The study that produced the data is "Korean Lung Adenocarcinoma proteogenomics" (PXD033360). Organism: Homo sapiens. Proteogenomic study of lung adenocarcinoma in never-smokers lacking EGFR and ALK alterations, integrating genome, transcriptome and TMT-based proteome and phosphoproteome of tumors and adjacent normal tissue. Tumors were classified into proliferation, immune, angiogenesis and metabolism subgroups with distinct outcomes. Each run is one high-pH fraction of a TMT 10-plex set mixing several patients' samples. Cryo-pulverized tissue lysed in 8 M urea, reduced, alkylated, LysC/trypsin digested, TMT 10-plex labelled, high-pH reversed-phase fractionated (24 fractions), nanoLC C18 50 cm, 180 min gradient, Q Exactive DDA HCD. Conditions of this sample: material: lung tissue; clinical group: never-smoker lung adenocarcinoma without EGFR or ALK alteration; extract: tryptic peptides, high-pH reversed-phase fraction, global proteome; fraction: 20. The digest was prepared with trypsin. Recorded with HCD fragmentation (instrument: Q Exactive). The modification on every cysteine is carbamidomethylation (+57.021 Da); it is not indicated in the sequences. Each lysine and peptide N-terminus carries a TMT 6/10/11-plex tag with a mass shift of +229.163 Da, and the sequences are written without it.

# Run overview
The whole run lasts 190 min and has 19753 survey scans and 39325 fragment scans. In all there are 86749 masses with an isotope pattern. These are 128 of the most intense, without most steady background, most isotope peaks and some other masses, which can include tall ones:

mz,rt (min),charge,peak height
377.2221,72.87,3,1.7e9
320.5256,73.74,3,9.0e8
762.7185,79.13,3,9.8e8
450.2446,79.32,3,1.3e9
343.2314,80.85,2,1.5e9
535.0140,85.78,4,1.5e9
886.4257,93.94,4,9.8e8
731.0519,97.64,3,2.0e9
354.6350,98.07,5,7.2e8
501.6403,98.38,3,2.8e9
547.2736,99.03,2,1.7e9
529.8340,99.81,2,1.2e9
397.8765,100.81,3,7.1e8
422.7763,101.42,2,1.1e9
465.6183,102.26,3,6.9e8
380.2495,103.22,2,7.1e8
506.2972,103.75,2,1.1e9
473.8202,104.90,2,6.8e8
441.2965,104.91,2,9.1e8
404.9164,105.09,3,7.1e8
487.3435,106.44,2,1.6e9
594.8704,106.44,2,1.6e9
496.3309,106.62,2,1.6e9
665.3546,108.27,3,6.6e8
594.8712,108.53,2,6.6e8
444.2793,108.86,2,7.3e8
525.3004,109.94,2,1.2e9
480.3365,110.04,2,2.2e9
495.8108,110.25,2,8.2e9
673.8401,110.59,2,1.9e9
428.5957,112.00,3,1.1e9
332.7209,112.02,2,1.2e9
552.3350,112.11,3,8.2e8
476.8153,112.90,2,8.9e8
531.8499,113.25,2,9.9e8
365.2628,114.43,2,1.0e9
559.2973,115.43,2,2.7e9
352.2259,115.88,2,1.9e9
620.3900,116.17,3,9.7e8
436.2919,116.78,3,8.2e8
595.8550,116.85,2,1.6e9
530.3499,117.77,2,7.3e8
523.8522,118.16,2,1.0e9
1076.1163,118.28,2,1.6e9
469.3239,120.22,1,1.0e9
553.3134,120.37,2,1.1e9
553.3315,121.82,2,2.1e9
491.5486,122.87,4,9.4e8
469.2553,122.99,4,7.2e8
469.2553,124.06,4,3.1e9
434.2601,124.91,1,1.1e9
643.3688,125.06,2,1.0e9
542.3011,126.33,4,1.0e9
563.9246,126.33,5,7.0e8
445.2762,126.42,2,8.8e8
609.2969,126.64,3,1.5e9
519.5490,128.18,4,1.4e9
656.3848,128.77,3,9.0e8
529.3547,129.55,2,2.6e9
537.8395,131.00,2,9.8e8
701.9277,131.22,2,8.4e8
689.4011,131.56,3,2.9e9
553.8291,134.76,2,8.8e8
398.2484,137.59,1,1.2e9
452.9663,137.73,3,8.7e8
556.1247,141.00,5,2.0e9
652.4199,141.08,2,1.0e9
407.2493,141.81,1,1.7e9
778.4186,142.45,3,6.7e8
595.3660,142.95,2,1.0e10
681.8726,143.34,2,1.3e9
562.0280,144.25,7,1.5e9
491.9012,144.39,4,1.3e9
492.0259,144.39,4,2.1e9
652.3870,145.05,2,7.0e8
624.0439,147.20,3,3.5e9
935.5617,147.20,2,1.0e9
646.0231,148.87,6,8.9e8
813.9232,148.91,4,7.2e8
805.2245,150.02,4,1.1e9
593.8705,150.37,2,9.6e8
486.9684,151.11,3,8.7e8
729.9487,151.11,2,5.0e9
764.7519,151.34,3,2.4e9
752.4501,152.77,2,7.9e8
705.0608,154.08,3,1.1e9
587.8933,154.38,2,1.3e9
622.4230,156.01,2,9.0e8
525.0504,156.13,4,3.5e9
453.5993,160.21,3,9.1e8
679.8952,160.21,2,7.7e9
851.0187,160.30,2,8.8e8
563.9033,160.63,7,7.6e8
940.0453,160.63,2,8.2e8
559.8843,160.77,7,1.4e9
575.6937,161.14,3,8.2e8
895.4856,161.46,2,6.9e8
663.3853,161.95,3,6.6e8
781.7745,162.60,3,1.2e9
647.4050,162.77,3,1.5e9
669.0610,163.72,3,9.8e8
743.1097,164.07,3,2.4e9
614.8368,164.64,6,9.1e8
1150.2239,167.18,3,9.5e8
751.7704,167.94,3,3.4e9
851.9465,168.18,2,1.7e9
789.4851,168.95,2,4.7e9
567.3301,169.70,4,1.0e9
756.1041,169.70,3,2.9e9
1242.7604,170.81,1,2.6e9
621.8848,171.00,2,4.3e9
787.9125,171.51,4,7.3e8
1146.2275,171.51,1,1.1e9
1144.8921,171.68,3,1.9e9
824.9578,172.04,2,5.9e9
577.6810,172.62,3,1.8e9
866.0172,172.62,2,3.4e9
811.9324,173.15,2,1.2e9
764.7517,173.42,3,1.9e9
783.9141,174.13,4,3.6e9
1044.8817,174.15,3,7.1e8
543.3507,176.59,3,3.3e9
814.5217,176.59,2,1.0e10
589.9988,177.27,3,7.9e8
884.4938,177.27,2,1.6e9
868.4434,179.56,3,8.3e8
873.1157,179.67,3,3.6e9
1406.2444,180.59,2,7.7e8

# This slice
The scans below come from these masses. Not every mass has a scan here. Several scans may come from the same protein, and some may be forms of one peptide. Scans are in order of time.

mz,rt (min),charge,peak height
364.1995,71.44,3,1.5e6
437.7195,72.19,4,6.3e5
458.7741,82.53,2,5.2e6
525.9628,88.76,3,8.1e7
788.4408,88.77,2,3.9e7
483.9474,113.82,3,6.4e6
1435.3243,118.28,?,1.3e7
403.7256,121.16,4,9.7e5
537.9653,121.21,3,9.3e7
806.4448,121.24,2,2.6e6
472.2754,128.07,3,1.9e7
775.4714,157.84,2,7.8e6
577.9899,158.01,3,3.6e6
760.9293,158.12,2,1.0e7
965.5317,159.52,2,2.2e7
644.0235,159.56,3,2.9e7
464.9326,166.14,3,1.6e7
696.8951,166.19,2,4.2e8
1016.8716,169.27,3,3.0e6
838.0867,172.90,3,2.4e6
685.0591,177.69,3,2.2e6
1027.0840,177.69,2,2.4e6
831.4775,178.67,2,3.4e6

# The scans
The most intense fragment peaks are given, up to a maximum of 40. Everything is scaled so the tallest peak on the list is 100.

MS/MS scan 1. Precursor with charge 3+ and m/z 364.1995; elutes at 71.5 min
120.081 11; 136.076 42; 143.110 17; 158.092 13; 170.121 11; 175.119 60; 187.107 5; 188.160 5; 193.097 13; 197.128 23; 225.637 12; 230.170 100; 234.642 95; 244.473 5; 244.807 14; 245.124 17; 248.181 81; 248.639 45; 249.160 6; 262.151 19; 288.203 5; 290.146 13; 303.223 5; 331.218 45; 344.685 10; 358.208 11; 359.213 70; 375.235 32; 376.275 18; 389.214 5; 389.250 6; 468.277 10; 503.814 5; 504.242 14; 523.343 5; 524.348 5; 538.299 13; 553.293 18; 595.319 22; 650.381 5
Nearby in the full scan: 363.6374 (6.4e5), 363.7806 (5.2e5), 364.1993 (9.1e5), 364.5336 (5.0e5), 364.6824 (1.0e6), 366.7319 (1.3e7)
Peak annotations: 136.076 = imm. Y, 158.092 = y(1)-NH3, 175.119 = y(1), 230.170 = tag ion, 245.124 = y(2)-NH3, 248.639 = b(2)^2, 262.151 = y(2), 331.218 = a(1), 358.208 = y(3)-NH3, 359.213 = b(1), 375.235 = y(3), 468.277 = a(2), 538.299 = y(4), 553.293 = b(3), 595.319 = y(5)
Call: EHGYISR
Probability correct: 99%
Also possible: n/a
Source protein: Heat shock protein beta-1 (HSPB1, P04792)

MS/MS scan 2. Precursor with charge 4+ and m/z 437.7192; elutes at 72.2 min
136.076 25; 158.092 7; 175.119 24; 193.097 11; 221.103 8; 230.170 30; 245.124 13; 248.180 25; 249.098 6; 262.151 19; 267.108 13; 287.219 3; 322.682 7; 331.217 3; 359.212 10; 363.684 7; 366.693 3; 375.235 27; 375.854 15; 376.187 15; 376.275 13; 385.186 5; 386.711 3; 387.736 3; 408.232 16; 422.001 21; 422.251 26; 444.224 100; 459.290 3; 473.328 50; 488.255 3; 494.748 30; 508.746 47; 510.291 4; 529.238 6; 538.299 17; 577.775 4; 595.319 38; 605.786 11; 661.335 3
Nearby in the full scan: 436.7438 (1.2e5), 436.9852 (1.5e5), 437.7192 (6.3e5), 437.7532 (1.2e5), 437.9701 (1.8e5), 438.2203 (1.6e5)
Relative to scan 1, the neutral mass is about 657.27 Da heavier. The peaks in common include scan 1's b(1), y(1), y(2), y(3), y(4) and y(5).
Peak annotations: 136.076 = imm. Y, 158.092 = y(1)-NH3, 175.119 = y(1), 230.170 = tag ion, 245.124 = y(2)-NH3, 249.098 = int. EH-H2O, 262.151 = y(2), 267.108 = int. EH, 322.682 = b(3)^2, 331.217 = a(1), 359.212 = b(1), 366.693 = y(6)^2, 375.235 = y(3), 385.186 = b(7)^3, 386.711 = b(4)^2, 444.224 = b(5)^2, 488.255 = b(2), 508.746 = b(6)^2, 529.238 = int. ERQD, 538.299 = y(4), 595.319 = y(5), 605.786 = b(8)^2
Call: EERQDEHGYISR
Probability correct: 99%
Also possible: n/a
Source protein: Heat shock protein beta-1 (HSPB1, P04792)

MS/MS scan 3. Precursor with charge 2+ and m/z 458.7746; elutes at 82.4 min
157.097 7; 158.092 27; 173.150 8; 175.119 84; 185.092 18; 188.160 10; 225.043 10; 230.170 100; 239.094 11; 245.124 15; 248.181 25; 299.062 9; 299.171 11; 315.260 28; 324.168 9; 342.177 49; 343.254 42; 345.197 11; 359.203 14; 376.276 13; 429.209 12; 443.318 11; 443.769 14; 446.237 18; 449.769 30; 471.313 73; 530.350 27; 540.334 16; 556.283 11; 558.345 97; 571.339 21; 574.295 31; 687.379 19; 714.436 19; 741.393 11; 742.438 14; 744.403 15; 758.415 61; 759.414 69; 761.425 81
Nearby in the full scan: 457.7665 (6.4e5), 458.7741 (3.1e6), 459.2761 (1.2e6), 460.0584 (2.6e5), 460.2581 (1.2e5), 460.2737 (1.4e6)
Peak annotations: 157.097 = int. SP-CO, 158.092 = y(1)-NH3, 175.119 = y(1), 185.092 = int. SP, 230.170 = tag ion, 315.260 = a(1), 342.177 = y(3)-NH3, 343.254 = b(1), 359.203 = y(3), 429.209 = y(4)-NH3, 443.318 = a(3), 446.237 = y(4), 449.769 = precursor-H2O^2, 471.313 = b(3), 530.350 = a(4), 540.334 = b(4)-H2O, 556.283 = y(6)-H2O, 558.345 = b(4), 574.295 = y(6)
Call: IAGSSPR
Probability correct: 10%
Also possible: LAGSSPR (10%)
The I/L forms fit the peaks equally well.
Source protein: Condensin-2 complex subunit D3 (NCAPD3, P42695) (or a close relative), if the peptide is right

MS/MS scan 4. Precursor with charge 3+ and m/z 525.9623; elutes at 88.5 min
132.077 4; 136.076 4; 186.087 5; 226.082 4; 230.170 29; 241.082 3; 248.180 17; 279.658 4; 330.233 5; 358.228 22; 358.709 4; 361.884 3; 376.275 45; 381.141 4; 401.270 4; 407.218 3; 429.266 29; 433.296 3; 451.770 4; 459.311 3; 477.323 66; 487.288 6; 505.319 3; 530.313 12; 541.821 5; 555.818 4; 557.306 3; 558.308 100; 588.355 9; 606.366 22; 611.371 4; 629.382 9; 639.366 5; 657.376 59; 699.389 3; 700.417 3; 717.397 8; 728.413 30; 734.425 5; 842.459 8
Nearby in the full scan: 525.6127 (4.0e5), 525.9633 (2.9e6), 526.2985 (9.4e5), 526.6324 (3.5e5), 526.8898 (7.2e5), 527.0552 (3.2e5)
Peak annotations: 186.087 = int. AN, 230.170 = tag ion, 330.233 = a(1), 358.228 = b(1), 358.709 = y(4)-H2O^2, 376.275 = y(1), 401.270 = a(2), 429.266 = b(2), 459.311 = y(2)-H2O, 477.323 = y(2), 530.313 = a(3), 558.308 = b(3), 588.355 = y(3)-H2O, 606.366 = y(3), 629.382 = a(4), 639.366 = b(4)-H2O, 657.376 = b(4), 700.417 = a(5), 717.397 = y(4)-NH3, 728.413 = b(5), 734.425 = y(4), 842.459 = b(6)
Call: QAEVANQETK
Probability correct: 99%
Also possible: n/a
Source protein: Non-histone chromosomal protein HMG-14 (HMGN1, P05114)

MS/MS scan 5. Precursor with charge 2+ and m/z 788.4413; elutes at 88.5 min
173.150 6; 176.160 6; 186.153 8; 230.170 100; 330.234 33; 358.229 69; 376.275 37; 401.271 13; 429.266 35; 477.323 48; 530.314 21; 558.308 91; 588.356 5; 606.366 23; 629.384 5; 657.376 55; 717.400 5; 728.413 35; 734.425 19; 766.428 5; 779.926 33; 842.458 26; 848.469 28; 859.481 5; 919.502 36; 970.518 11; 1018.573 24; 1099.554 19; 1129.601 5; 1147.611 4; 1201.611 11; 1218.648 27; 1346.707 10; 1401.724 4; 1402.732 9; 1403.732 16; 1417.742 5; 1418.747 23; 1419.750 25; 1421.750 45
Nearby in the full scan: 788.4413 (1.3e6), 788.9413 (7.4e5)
The same neutral mass as scan 4, at another charge and at about the same time. Shared peaks include scan 4's b(3), b(4), b(5), b(6), y(1), y(2), y(3) and y(4).
Peak annotations: 230.170 = tag ion, 330.234 = a(1), 358.229 = b(1), 376.275 = y(1), 401.271 = a(2), 429.266 = b(2), 477.323 = y(2), 530.314 = a(3), 558.308 = b(3), 588.356 = y(3)-H2O, 606.366 = y(3), 629.384 = a(4), 657.376 = b(4), 717.400 = y(4)-NH3, 728.413 = b(5), 734.425 = y(4), 779.926 = precursor-NH3^2, 842.458 = b(6), 848.469 = y(5), 919.502 = y(6), 970.518 = b(7), 1018.573 = y(7), 1099.554 = b(8), 1129.601 = y(8)-H2O, 1147.611 = y(8), 1218.648 = y(9)
Call: QAEVANQETK
Probability correct: 99%
Also possible: n/a
Source protein: Non-histone chromosomal protein HMG-14 (HMGN1, P05114)

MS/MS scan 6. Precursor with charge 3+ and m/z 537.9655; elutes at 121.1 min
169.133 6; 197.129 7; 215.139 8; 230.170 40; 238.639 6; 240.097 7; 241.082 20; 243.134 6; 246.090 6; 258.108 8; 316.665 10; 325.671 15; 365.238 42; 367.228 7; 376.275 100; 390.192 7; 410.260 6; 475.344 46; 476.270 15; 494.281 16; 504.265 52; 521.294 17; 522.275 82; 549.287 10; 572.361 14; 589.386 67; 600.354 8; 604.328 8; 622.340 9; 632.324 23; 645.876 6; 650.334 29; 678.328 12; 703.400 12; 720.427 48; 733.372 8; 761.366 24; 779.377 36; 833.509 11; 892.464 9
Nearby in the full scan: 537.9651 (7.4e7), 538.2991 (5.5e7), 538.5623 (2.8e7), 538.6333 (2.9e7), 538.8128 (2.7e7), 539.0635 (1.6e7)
Peak annotations: 215.139 = int. EL-CO, 230.170 = tag ion, 240.097 = int. QE-H2O, 243.134 = int. EL, 246.090 = int. MN, 258.108 = int. QE, 376.275 = y(1), 475.344 = y(2), 494.281 = a(2), 504.265 = b(2)-H2O, 522.275 = b(2), 572.361 = y(3)-NH3, 589.386 = y(3), 622.340 = a(3), 632.324 = b(3)-H2O, 650.334 = b(3), 703.400 = y(4)-NH3, 720.427 = y(4), 761.366 = b(4)-H2O, 779.377 = b(4), 833.509 = y(5), 892.464 = b(5)
Call: EYQELMNVK
Probability correct: 99%
Also possible: n/a
Source protein: Keratin, type II cytoskeletal 8 (KRT8, P05787) (or a close relative)

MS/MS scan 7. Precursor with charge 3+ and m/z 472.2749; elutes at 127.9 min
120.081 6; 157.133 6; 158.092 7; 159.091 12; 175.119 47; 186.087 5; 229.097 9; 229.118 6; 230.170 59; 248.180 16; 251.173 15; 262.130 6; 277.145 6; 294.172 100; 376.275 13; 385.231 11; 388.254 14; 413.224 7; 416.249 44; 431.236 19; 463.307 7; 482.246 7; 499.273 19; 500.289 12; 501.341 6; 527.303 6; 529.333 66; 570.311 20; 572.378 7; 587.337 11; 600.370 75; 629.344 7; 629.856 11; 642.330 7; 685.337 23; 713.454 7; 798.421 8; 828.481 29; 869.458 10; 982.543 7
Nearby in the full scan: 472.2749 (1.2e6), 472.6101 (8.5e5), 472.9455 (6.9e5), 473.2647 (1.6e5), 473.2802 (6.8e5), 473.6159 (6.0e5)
Peak annotations: 158.092 = y(1)-NH3, 159.091 = imm. W, 175.119 = y(1), 186.087 = int. AN, 229.118 = int. ID, 230.170 = tag ion, 294.172 = y(5)^2, 385.231 = y(3)-NH3, 388.254 = a(1), 413.224 = int. ANAR, 416.249 = b(1), 499.273 = y(4)-NH3, 500.289 = y(9)^2, 501.341 = a(2), 529.333 = b(2), 570.311 = y(5)-NH3, 572.378 = a(3), 587.337 = y(5), 600.370 = b(3), 685.337 = y(6)-NH3, 713.454 = b(4), 798.421 = y(7)-NH3, 828.481 = b(5), 869.458 = y(8)-NH3, 982.543 = y(9)-NH3
Call: WLAIDANARR
Probability correct: 99%
Also possible: n/a
Source protein: Importin subunit beta-1 (KPNB1, Q14974)

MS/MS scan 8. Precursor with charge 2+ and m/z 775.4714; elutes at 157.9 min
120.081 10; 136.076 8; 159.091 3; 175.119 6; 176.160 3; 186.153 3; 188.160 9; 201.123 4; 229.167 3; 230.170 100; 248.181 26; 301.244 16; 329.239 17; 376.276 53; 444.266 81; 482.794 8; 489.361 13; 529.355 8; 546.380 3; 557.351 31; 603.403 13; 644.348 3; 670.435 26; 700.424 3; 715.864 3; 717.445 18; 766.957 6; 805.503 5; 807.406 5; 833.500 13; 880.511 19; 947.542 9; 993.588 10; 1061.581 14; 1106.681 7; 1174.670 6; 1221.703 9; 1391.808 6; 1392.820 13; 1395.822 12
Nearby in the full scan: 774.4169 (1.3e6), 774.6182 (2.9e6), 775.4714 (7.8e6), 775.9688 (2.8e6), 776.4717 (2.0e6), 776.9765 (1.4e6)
Peak annotations: 136.076 = imm. Y, 230.170 = tag ion, 301.244 = a(1), 329.239 = b(1), 376.276 = y(1), 444.266 = b(2), 489.361 = y(2), 529.355 = a(3), 557.351 = b(3), 603.403 = y(3), 670.435 = b(4), 700.424 = y(4)-NH3, 717.445 = y(4), 766.957 = precursor-NH3^2, 805.503 = a(5), 833.500 = b(5), 880.511 = y(5), 947.542 = b(6), 993.588 = y(6), 1061.581 = b(7), 1106.681 = y(7), 1174.670 = b(8), 1221.703 = y(8)
Call: VDILYNNIK
Probability correct: 99%
Also possible: n/a
Source protein: FACT complex subunit SPT16 (SUPT16H, Q9Y5B9)

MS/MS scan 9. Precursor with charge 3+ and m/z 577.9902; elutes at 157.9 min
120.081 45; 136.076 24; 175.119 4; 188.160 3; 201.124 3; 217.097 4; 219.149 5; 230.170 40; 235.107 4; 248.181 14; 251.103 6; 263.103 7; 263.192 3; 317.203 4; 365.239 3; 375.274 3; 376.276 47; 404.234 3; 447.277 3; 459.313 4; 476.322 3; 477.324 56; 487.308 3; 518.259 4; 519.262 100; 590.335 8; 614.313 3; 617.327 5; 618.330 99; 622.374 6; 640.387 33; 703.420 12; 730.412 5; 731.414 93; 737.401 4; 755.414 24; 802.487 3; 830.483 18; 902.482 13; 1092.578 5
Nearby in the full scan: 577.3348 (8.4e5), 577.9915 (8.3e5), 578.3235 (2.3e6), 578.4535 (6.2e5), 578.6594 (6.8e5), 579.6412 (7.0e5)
Peak annotations: 120.081 = imm. F, 136.076 = imm. Y, 230.170 = tag ion, 235.107 = int. FD-CO, 263.103 = int. FD, 317.203 = b(1), 376.276 = y(1), 404.234 = b(2), 459.313 = y(2)-H2O, 477.324 = y(2), 519.262 = b(3), 590.335 = a(4), 618.330 = b(4), 622.374 = y(3)-H2O, 640.387 = y(3), 703.420 = a(5), 731.414 = b(5), 737.401 = y(4)-H2O, 755.414 = y(4), 802.487 = a(6), 830.483 = b(6), 902.482 = y(5), 1092.578 = b(8)
Call: SSDVLVFDYTK
Probability correct: 99%
Also possible: n/a
Source protein: Histone-binding protein RBBP4 (RBBP4, Q09028) (or a close relative)

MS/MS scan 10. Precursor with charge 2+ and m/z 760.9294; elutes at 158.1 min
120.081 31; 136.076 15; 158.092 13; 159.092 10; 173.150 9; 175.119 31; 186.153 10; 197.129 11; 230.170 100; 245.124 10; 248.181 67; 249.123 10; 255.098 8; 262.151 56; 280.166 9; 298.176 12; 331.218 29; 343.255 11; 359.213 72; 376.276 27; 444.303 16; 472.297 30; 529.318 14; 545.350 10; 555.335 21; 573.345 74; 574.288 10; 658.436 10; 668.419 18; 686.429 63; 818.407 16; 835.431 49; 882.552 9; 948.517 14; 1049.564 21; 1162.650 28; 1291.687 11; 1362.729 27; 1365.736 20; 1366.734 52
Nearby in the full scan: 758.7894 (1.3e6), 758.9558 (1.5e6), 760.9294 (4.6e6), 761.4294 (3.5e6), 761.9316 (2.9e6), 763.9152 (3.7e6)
Peak annotations: 120.081 = imm. F, 158.092 = y(1)-NH3, 175.119 = y(1), 197.129 = int. PV, 230.170 = tag ion, 245.124 = y(2)-NH3, 249.123 = int. TF, 262.151 = y(2), 280.166 = int. PVT-H2O, 298.176 = int. PVT, 331.218 = a(1), 359.213 = b(1), 444.303 = a(2), 472.297 = b(2), 545.350 = a(3), 555.335 = b(3)-H2O, 573.345 = b(3), 574.288 = int. PVTFE, 658.436 = a(4), 668.419 = b(4)-H2O, 686.429 = b(4), 818.407 = y(7)-NH3, 835.431 = y(7), 882.552 = b(6), 948.517 = y(8), 1049.564 = y(9), 1162.650 = y(10)
Call: EITIPVTFESR
Probability correct: 99%
Also possible: n/a
Source protein: Heat shock protein beta-1 (HSPB1, P04792)

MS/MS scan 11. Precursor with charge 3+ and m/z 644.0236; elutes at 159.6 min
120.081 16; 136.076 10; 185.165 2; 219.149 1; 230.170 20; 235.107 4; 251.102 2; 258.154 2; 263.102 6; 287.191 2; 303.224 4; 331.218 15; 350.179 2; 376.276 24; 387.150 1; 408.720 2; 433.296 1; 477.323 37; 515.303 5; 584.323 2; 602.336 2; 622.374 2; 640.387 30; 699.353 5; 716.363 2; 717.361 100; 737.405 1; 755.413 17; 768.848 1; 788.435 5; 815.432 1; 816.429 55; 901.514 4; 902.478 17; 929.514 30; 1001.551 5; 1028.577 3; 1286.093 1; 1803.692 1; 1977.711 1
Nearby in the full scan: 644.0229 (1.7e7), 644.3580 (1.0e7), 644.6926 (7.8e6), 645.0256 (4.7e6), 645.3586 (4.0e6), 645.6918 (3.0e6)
Relative to scan 9, this peptide measures about 198.10 Da heavier. Shared peaks include that scan's y(1), y(2), y(3), y(4) and y(5). Moved by the same mass: scan 9's b(1) to 515.303 (b(3) here), b(2) to 602.336 (b(4) here), b(3) to 717.361 (b(5) here), b(4) to 816.429 (b(6) here), b(5) to 929.514 (b(7) here).
Peak annotations: 120.081 = imm. F, 136.076 = imm. Y, 230.170 = tag ion, 235.107 = int. FD-CO, 263.102 = int. FD, 303.224 = a(1), 331.218 = b(1), 376.276 = y(1), 387.150 = int. PSSD, 477.323 = y(2), 515.303 = b(3), 584.323 = b(4)-H2O, 602.336 = b(4), 622.374 = y(3)-H2O, 640.387 = y(3), 699.353 = b(5)-H2O, 717.361 = b(5), 737.405 = y(4)-H2O, 755.413 = y(4), 788.435 = a(6), 816.429 = b(6), 901.514 = a(7), 902.478 = y(5), 929.514 = b(7), 1001.551 = y(6), 1028.577 = b(8)
Call: TPSSDVLVFDYTK
Probability correct: 99%
Also possible: n/a
Source protein: Histone-binding protein RBBP4 (RBBP4, Q09028) (or a close relative)

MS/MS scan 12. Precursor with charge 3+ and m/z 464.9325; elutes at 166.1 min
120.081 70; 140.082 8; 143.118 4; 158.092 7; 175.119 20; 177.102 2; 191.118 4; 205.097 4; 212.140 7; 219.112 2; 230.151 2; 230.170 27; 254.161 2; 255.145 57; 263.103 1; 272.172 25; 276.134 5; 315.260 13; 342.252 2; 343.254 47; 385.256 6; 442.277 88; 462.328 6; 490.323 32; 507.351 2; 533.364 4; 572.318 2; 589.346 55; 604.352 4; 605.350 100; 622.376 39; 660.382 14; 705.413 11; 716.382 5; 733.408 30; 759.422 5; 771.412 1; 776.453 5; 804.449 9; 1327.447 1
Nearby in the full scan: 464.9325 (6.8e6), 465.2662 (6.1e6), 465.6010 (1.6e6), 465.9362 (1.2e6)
Peak annotations: 120.081 = imm. F, 158.092 = y(1)-NH3, 175.119 = y(1), 177.102 = int. FG-CO, 191.118 = int. AF-CO, 205.097 = int. FG, 219.112 = int. AF, 230.170 = tag ion, 254.161 = y(2)-H2O, 255.145 = y(2)-NH3, 263.103 = int. FD, 272.172 = y(2), 276.134 = int. AFG, 315.260 = a(1), 343.254 = b(1), 385.256 = y(3), 442.277 = y(4), 462.328 = a(2), 490.323 = b(2), 572.318 = y(5)-NH3, 589.346 = y(5), 605.350 = b(3), 660.382 = y(6), 705.413 = a(4), 716.382 = b(4)-NH3, 733.408 = b(4), 771.412 = y(7)-NH3, 776.453 = a(5), 804.449 = b(5)
Call: LFDQAFGLPR
Probability correct: 99%
Also possible: n/a
Source protein: Heat shock protein beta-1 (HSPB1, P04792)

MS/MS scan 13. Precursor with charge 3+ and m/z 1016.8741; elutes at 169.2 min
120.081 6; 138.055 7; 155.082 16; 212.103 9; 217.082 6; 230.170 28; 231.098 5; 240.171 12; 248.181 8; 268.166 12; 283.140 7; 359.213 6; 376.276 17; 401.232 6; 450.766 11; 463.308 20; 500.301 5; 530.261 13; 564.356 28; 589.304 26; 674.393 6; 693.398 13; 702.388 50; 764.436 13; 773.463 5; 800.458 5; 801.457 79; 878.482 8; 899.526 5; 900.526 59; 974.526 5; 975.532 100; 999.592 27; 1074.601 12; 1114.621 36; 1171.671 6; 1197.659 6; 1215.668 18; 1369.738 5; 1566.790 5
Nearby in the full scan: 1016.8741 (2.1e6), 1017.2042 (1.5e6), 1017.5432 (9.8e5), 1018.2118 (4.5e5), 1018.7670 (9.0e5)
Peak annotations: 120.081 = imm. F, 155.082 = int. PG, 212.103 = int. PN, 217.082 = int. DT, 230.170 = tag ion, 231.098 = int. TE, 268.166 = int. PGI, 283.140 = int. PNA, 359.213 = b(1), 376.276 = y(1), 463.308 = y(2), 530.261 = int. PGIFD, 564.356 = y(3), 589.304 = b(3), 674.393 = a(4), 693.398 = y(4), 702.388 = b(4), 764.436 = y(5), 773.463 = a(5), 801.457 = b(5), 878.482 = y(6), 900.526 = b(6), 975.532 = y(7), 999.592 = b(7), 1074.601 = y(8), 1114.621 = b(8), 1197.659 = b(9)-H2O, 1215.668 = b(9), 1369.738 = b(11), 1566.790 = y(12)
Call: ETELVVVDTPGIFDTEVPNAETSK
Probability correct: 99%
Also possible: n/a
Source protein: GTPase IMAP family member 4 (GIMAP4, Q9NUV9)

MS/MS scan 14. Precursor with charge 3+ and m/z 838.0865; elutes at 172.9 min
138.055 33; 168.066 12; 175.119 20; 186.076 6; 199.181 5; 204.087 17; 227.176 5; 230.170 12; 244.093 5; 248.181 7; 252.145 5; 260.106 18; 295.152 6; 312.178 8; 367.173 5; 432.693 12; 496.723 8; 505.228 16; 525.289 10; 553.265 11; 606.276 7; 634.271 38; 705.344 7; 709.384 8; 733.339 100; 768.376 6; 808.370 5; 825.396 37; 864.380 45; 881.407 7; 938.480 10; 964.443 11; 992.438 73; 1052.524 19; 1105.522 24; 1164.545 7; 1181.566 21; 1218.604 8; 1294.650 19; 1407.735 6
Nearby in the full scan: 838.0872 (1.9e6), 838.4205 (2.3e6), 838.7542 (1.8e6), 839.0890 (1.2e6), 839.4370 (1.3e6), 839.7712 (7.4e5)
Peak annotations: 175.119 = y(1), 199.181 = int. LL-CO, 227.176 = int. LL, 230.170 = tag ion, 244.093 = int. EN, 260.106 = int. MQ, 295.152 = y(2)-NH3, 312.178 = y(2), 505.228 = b(2), 525.289 = y(4), 606.276 = a(3), 634.271 = b(3), 705.344 = a(4), 733.339 = b(4), 768.376 = y(6), 808.370 = y(7)-NH3, 825.396 = y(7), 864.380 = b(5), 938.480 = y(8), 964.443 = a(6), 992.438 = b(6), 1052.524 = y(9), 1105.522 = b(7), 1164.545 = y(10)-NH3, 1181.566 = y(10), 1218.604 = b(8), 1294.650 = y(11), 1407.735 = y(12)
Call: CDEVMQLLLENLGNENVHR
Probability correct: 99%
Also possible: n/a
Source protein: Importin subunit beta-1 (KPNB1, Q14974)

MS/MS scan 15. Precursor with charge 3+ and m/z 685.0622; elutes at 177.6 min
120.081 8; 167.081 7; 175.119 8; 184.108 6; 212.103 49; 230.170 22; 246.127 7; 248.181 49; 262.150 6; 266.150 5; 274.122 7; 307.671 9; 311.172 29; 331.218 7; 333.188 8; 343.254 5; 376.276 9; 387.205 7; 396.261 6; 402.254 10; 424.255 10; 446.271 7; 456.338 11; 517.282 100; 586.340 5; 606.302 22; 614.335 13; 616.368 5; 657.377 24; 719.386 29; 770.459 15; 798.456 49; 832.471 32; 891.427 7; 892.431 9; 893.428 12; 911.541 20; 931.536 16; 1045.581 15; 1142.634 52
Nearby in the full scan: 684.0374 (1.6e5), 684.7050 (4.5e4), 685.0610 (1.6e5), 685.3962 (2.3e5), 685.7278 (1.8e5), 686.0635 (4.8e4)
Peak annotations: 175.119 = y(1), 184.108 = int. PN-CO, 212.103 = int. PN, 230.170 = tag ion, 246.127 = int. IC-CO, 262.150 = y(2), 274.122 = int. IC, 311.172 = int. PNV, 331.218 = b(1), 333.188 = y(3), 387.205 = int. LIC, 402.254 = b(2), 424.255 = int. LPNV, 446.271 = y(4), 517.282 = b(3), 586.340 = a(4), 606.302 = y(5), 614.335 = b(4), 719.386 = y(6), 770.459 = a(6), 798.456 = b(6), 832.471 = y(7), 911.541 = b(7), 931.536 = y(8), 1045.581 = y(9), 1142.634 = y(10)
Call: TADPAILPNVLICLASR
Probability correct: 99%
Also possible: n/a
Source protein: Schlafen family member 11 (SLFN11, Q7Z7L1)

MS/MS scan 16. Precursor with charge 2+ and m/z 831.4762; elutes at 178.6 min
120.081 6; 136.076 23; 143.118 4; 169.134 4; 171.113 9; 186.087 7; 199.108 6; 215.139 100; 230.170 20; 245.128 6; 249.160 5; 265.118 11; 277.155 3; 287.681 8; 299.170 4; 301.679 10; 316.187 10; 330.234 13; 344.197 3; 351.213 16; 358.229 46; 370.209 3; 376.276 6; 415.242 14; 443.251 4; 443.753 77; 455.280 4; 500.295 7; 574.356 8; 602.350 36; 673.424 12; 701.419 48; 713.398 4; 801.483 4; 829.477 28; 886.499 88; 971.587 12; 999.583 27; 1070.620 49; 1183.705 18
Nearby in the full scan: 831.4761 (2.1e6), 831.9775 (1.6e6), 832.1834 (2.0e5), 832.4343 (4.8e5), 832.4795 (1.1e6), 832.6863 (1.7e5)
Peak annotations: 120.081 = imm. F, 136.076 = imm. Y, 143.118 = int. GL-CO, 171.113 = int. GL, 186.087 = int. QG, 199.108 = int. TP, 215.139 = y(2), 230.170 = tag ion, 245.128 = int. PF, 249.160 = int. LY-CO, 265.118 = int. YT, 277.155 = int. LY, 299.170 = int. QGL, 316.187 = y(3), 330.234 = a(1), 344.197 = int. PFV, 358.229 = b(1), 370.209 = int. QGLA, 455.280 = b(2), 574.356 = a(3), 602.350 = b(3), 673.424 = a(4), 701.419 = b(4), 801.483 = a(5), 829.477 = b(5), 886.499 = b(6), 971.587 = a(7), 999.583 = b(7), 1070.620 = b(8), 1183.705 = b(9)
Call: QPFVQGLALYTPV
Probability correct: 99%
Also possible: n/a
Source protein: Angiotensinogen (AGT, P01019)

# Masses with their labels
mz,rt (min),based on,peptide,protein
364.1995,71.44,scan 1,EHGYISR,HSPB1
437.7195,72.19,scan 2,EERQDEHGYISR,HSPB1
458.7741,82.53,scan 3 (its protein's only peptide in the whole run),IAGSSPR (only a guess),"NCAPD3 (or a close relative), if the peptide is right (rests on one peptide)"
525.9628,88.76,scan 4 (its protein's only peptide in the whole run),QAEVANQETK,HMGN1 (rests on one peptide)
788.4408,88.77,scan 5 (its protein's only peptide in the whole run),QAEVANQETK,HMGN1 (rests on one peptide)
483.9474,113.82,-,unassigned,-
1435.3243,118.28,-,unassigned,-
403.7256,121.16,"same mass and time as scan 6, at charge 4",EYQELMNVK,KRT8 (or a close relative)
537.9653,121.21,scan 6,EYQELMNVK,KRT8 (or a close relative)
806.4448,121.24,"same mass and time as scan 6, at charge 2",EYQELMNVK,KRT8 (or a close relative)
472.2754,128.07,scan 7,WLAIDANARR,KPNB1
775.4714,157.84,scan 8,VDILYNNIK,SUPT16H
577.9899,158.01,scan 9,SSDVLVFDYTK,RBBP4 (or a close relative)
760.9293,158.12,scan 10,EITIPVTFESR,HSPB1
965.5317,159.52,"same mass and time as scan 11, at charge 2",TPSSDVLVFDYTK,RBBP4 (or a close relative)
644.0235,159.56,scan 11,TPSSDVLVFDYTK,RBBP4 (or a close relative)
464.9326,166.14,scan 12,LFDQAFGLPR,HSPB1
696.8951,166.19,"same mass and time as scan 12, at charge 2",LFDQAFGLPR,HSPB1
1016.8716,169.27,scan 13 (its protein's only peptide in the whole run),ETELVVVDTPGIFDTEVPNAETSK,GIMAP4 (rests on one peptide)
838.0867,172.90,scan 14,CDEVMQLLLENLGNENVHR,KPNB1
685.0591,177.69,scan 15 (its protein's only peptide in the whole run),TADPAILPNVLICLASR,SLFN11 (rests on one peptide)
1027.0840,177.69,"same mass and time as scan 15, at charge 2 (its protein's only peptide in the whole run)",TADPAILPNVLICLASR,SLFN11 (rests on one peptide)
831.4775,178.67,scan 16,QPFVQGLALYTPV,AGT

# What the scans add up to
- Scans 1, 2, 10 and 12: 4 peptides of Heat shock protein beta-1 (HSPB1, P04792). These scans cover residues 28-37, 125-136 and 178-188 of its 205 residues.
- Scans 7 and 14: 2 peptides of Importin subunit beta-1 (KPNB1, Q14974). These scans cover residues 80-89 and 689-707 of its 876 residues.
- Scans 9 and 11: 2 peptides of Histone-binding protein RBBP4 (RBBP4, Q09028). These scans cover residues 144-156 of its 425 residues. Each could also come from a close relative.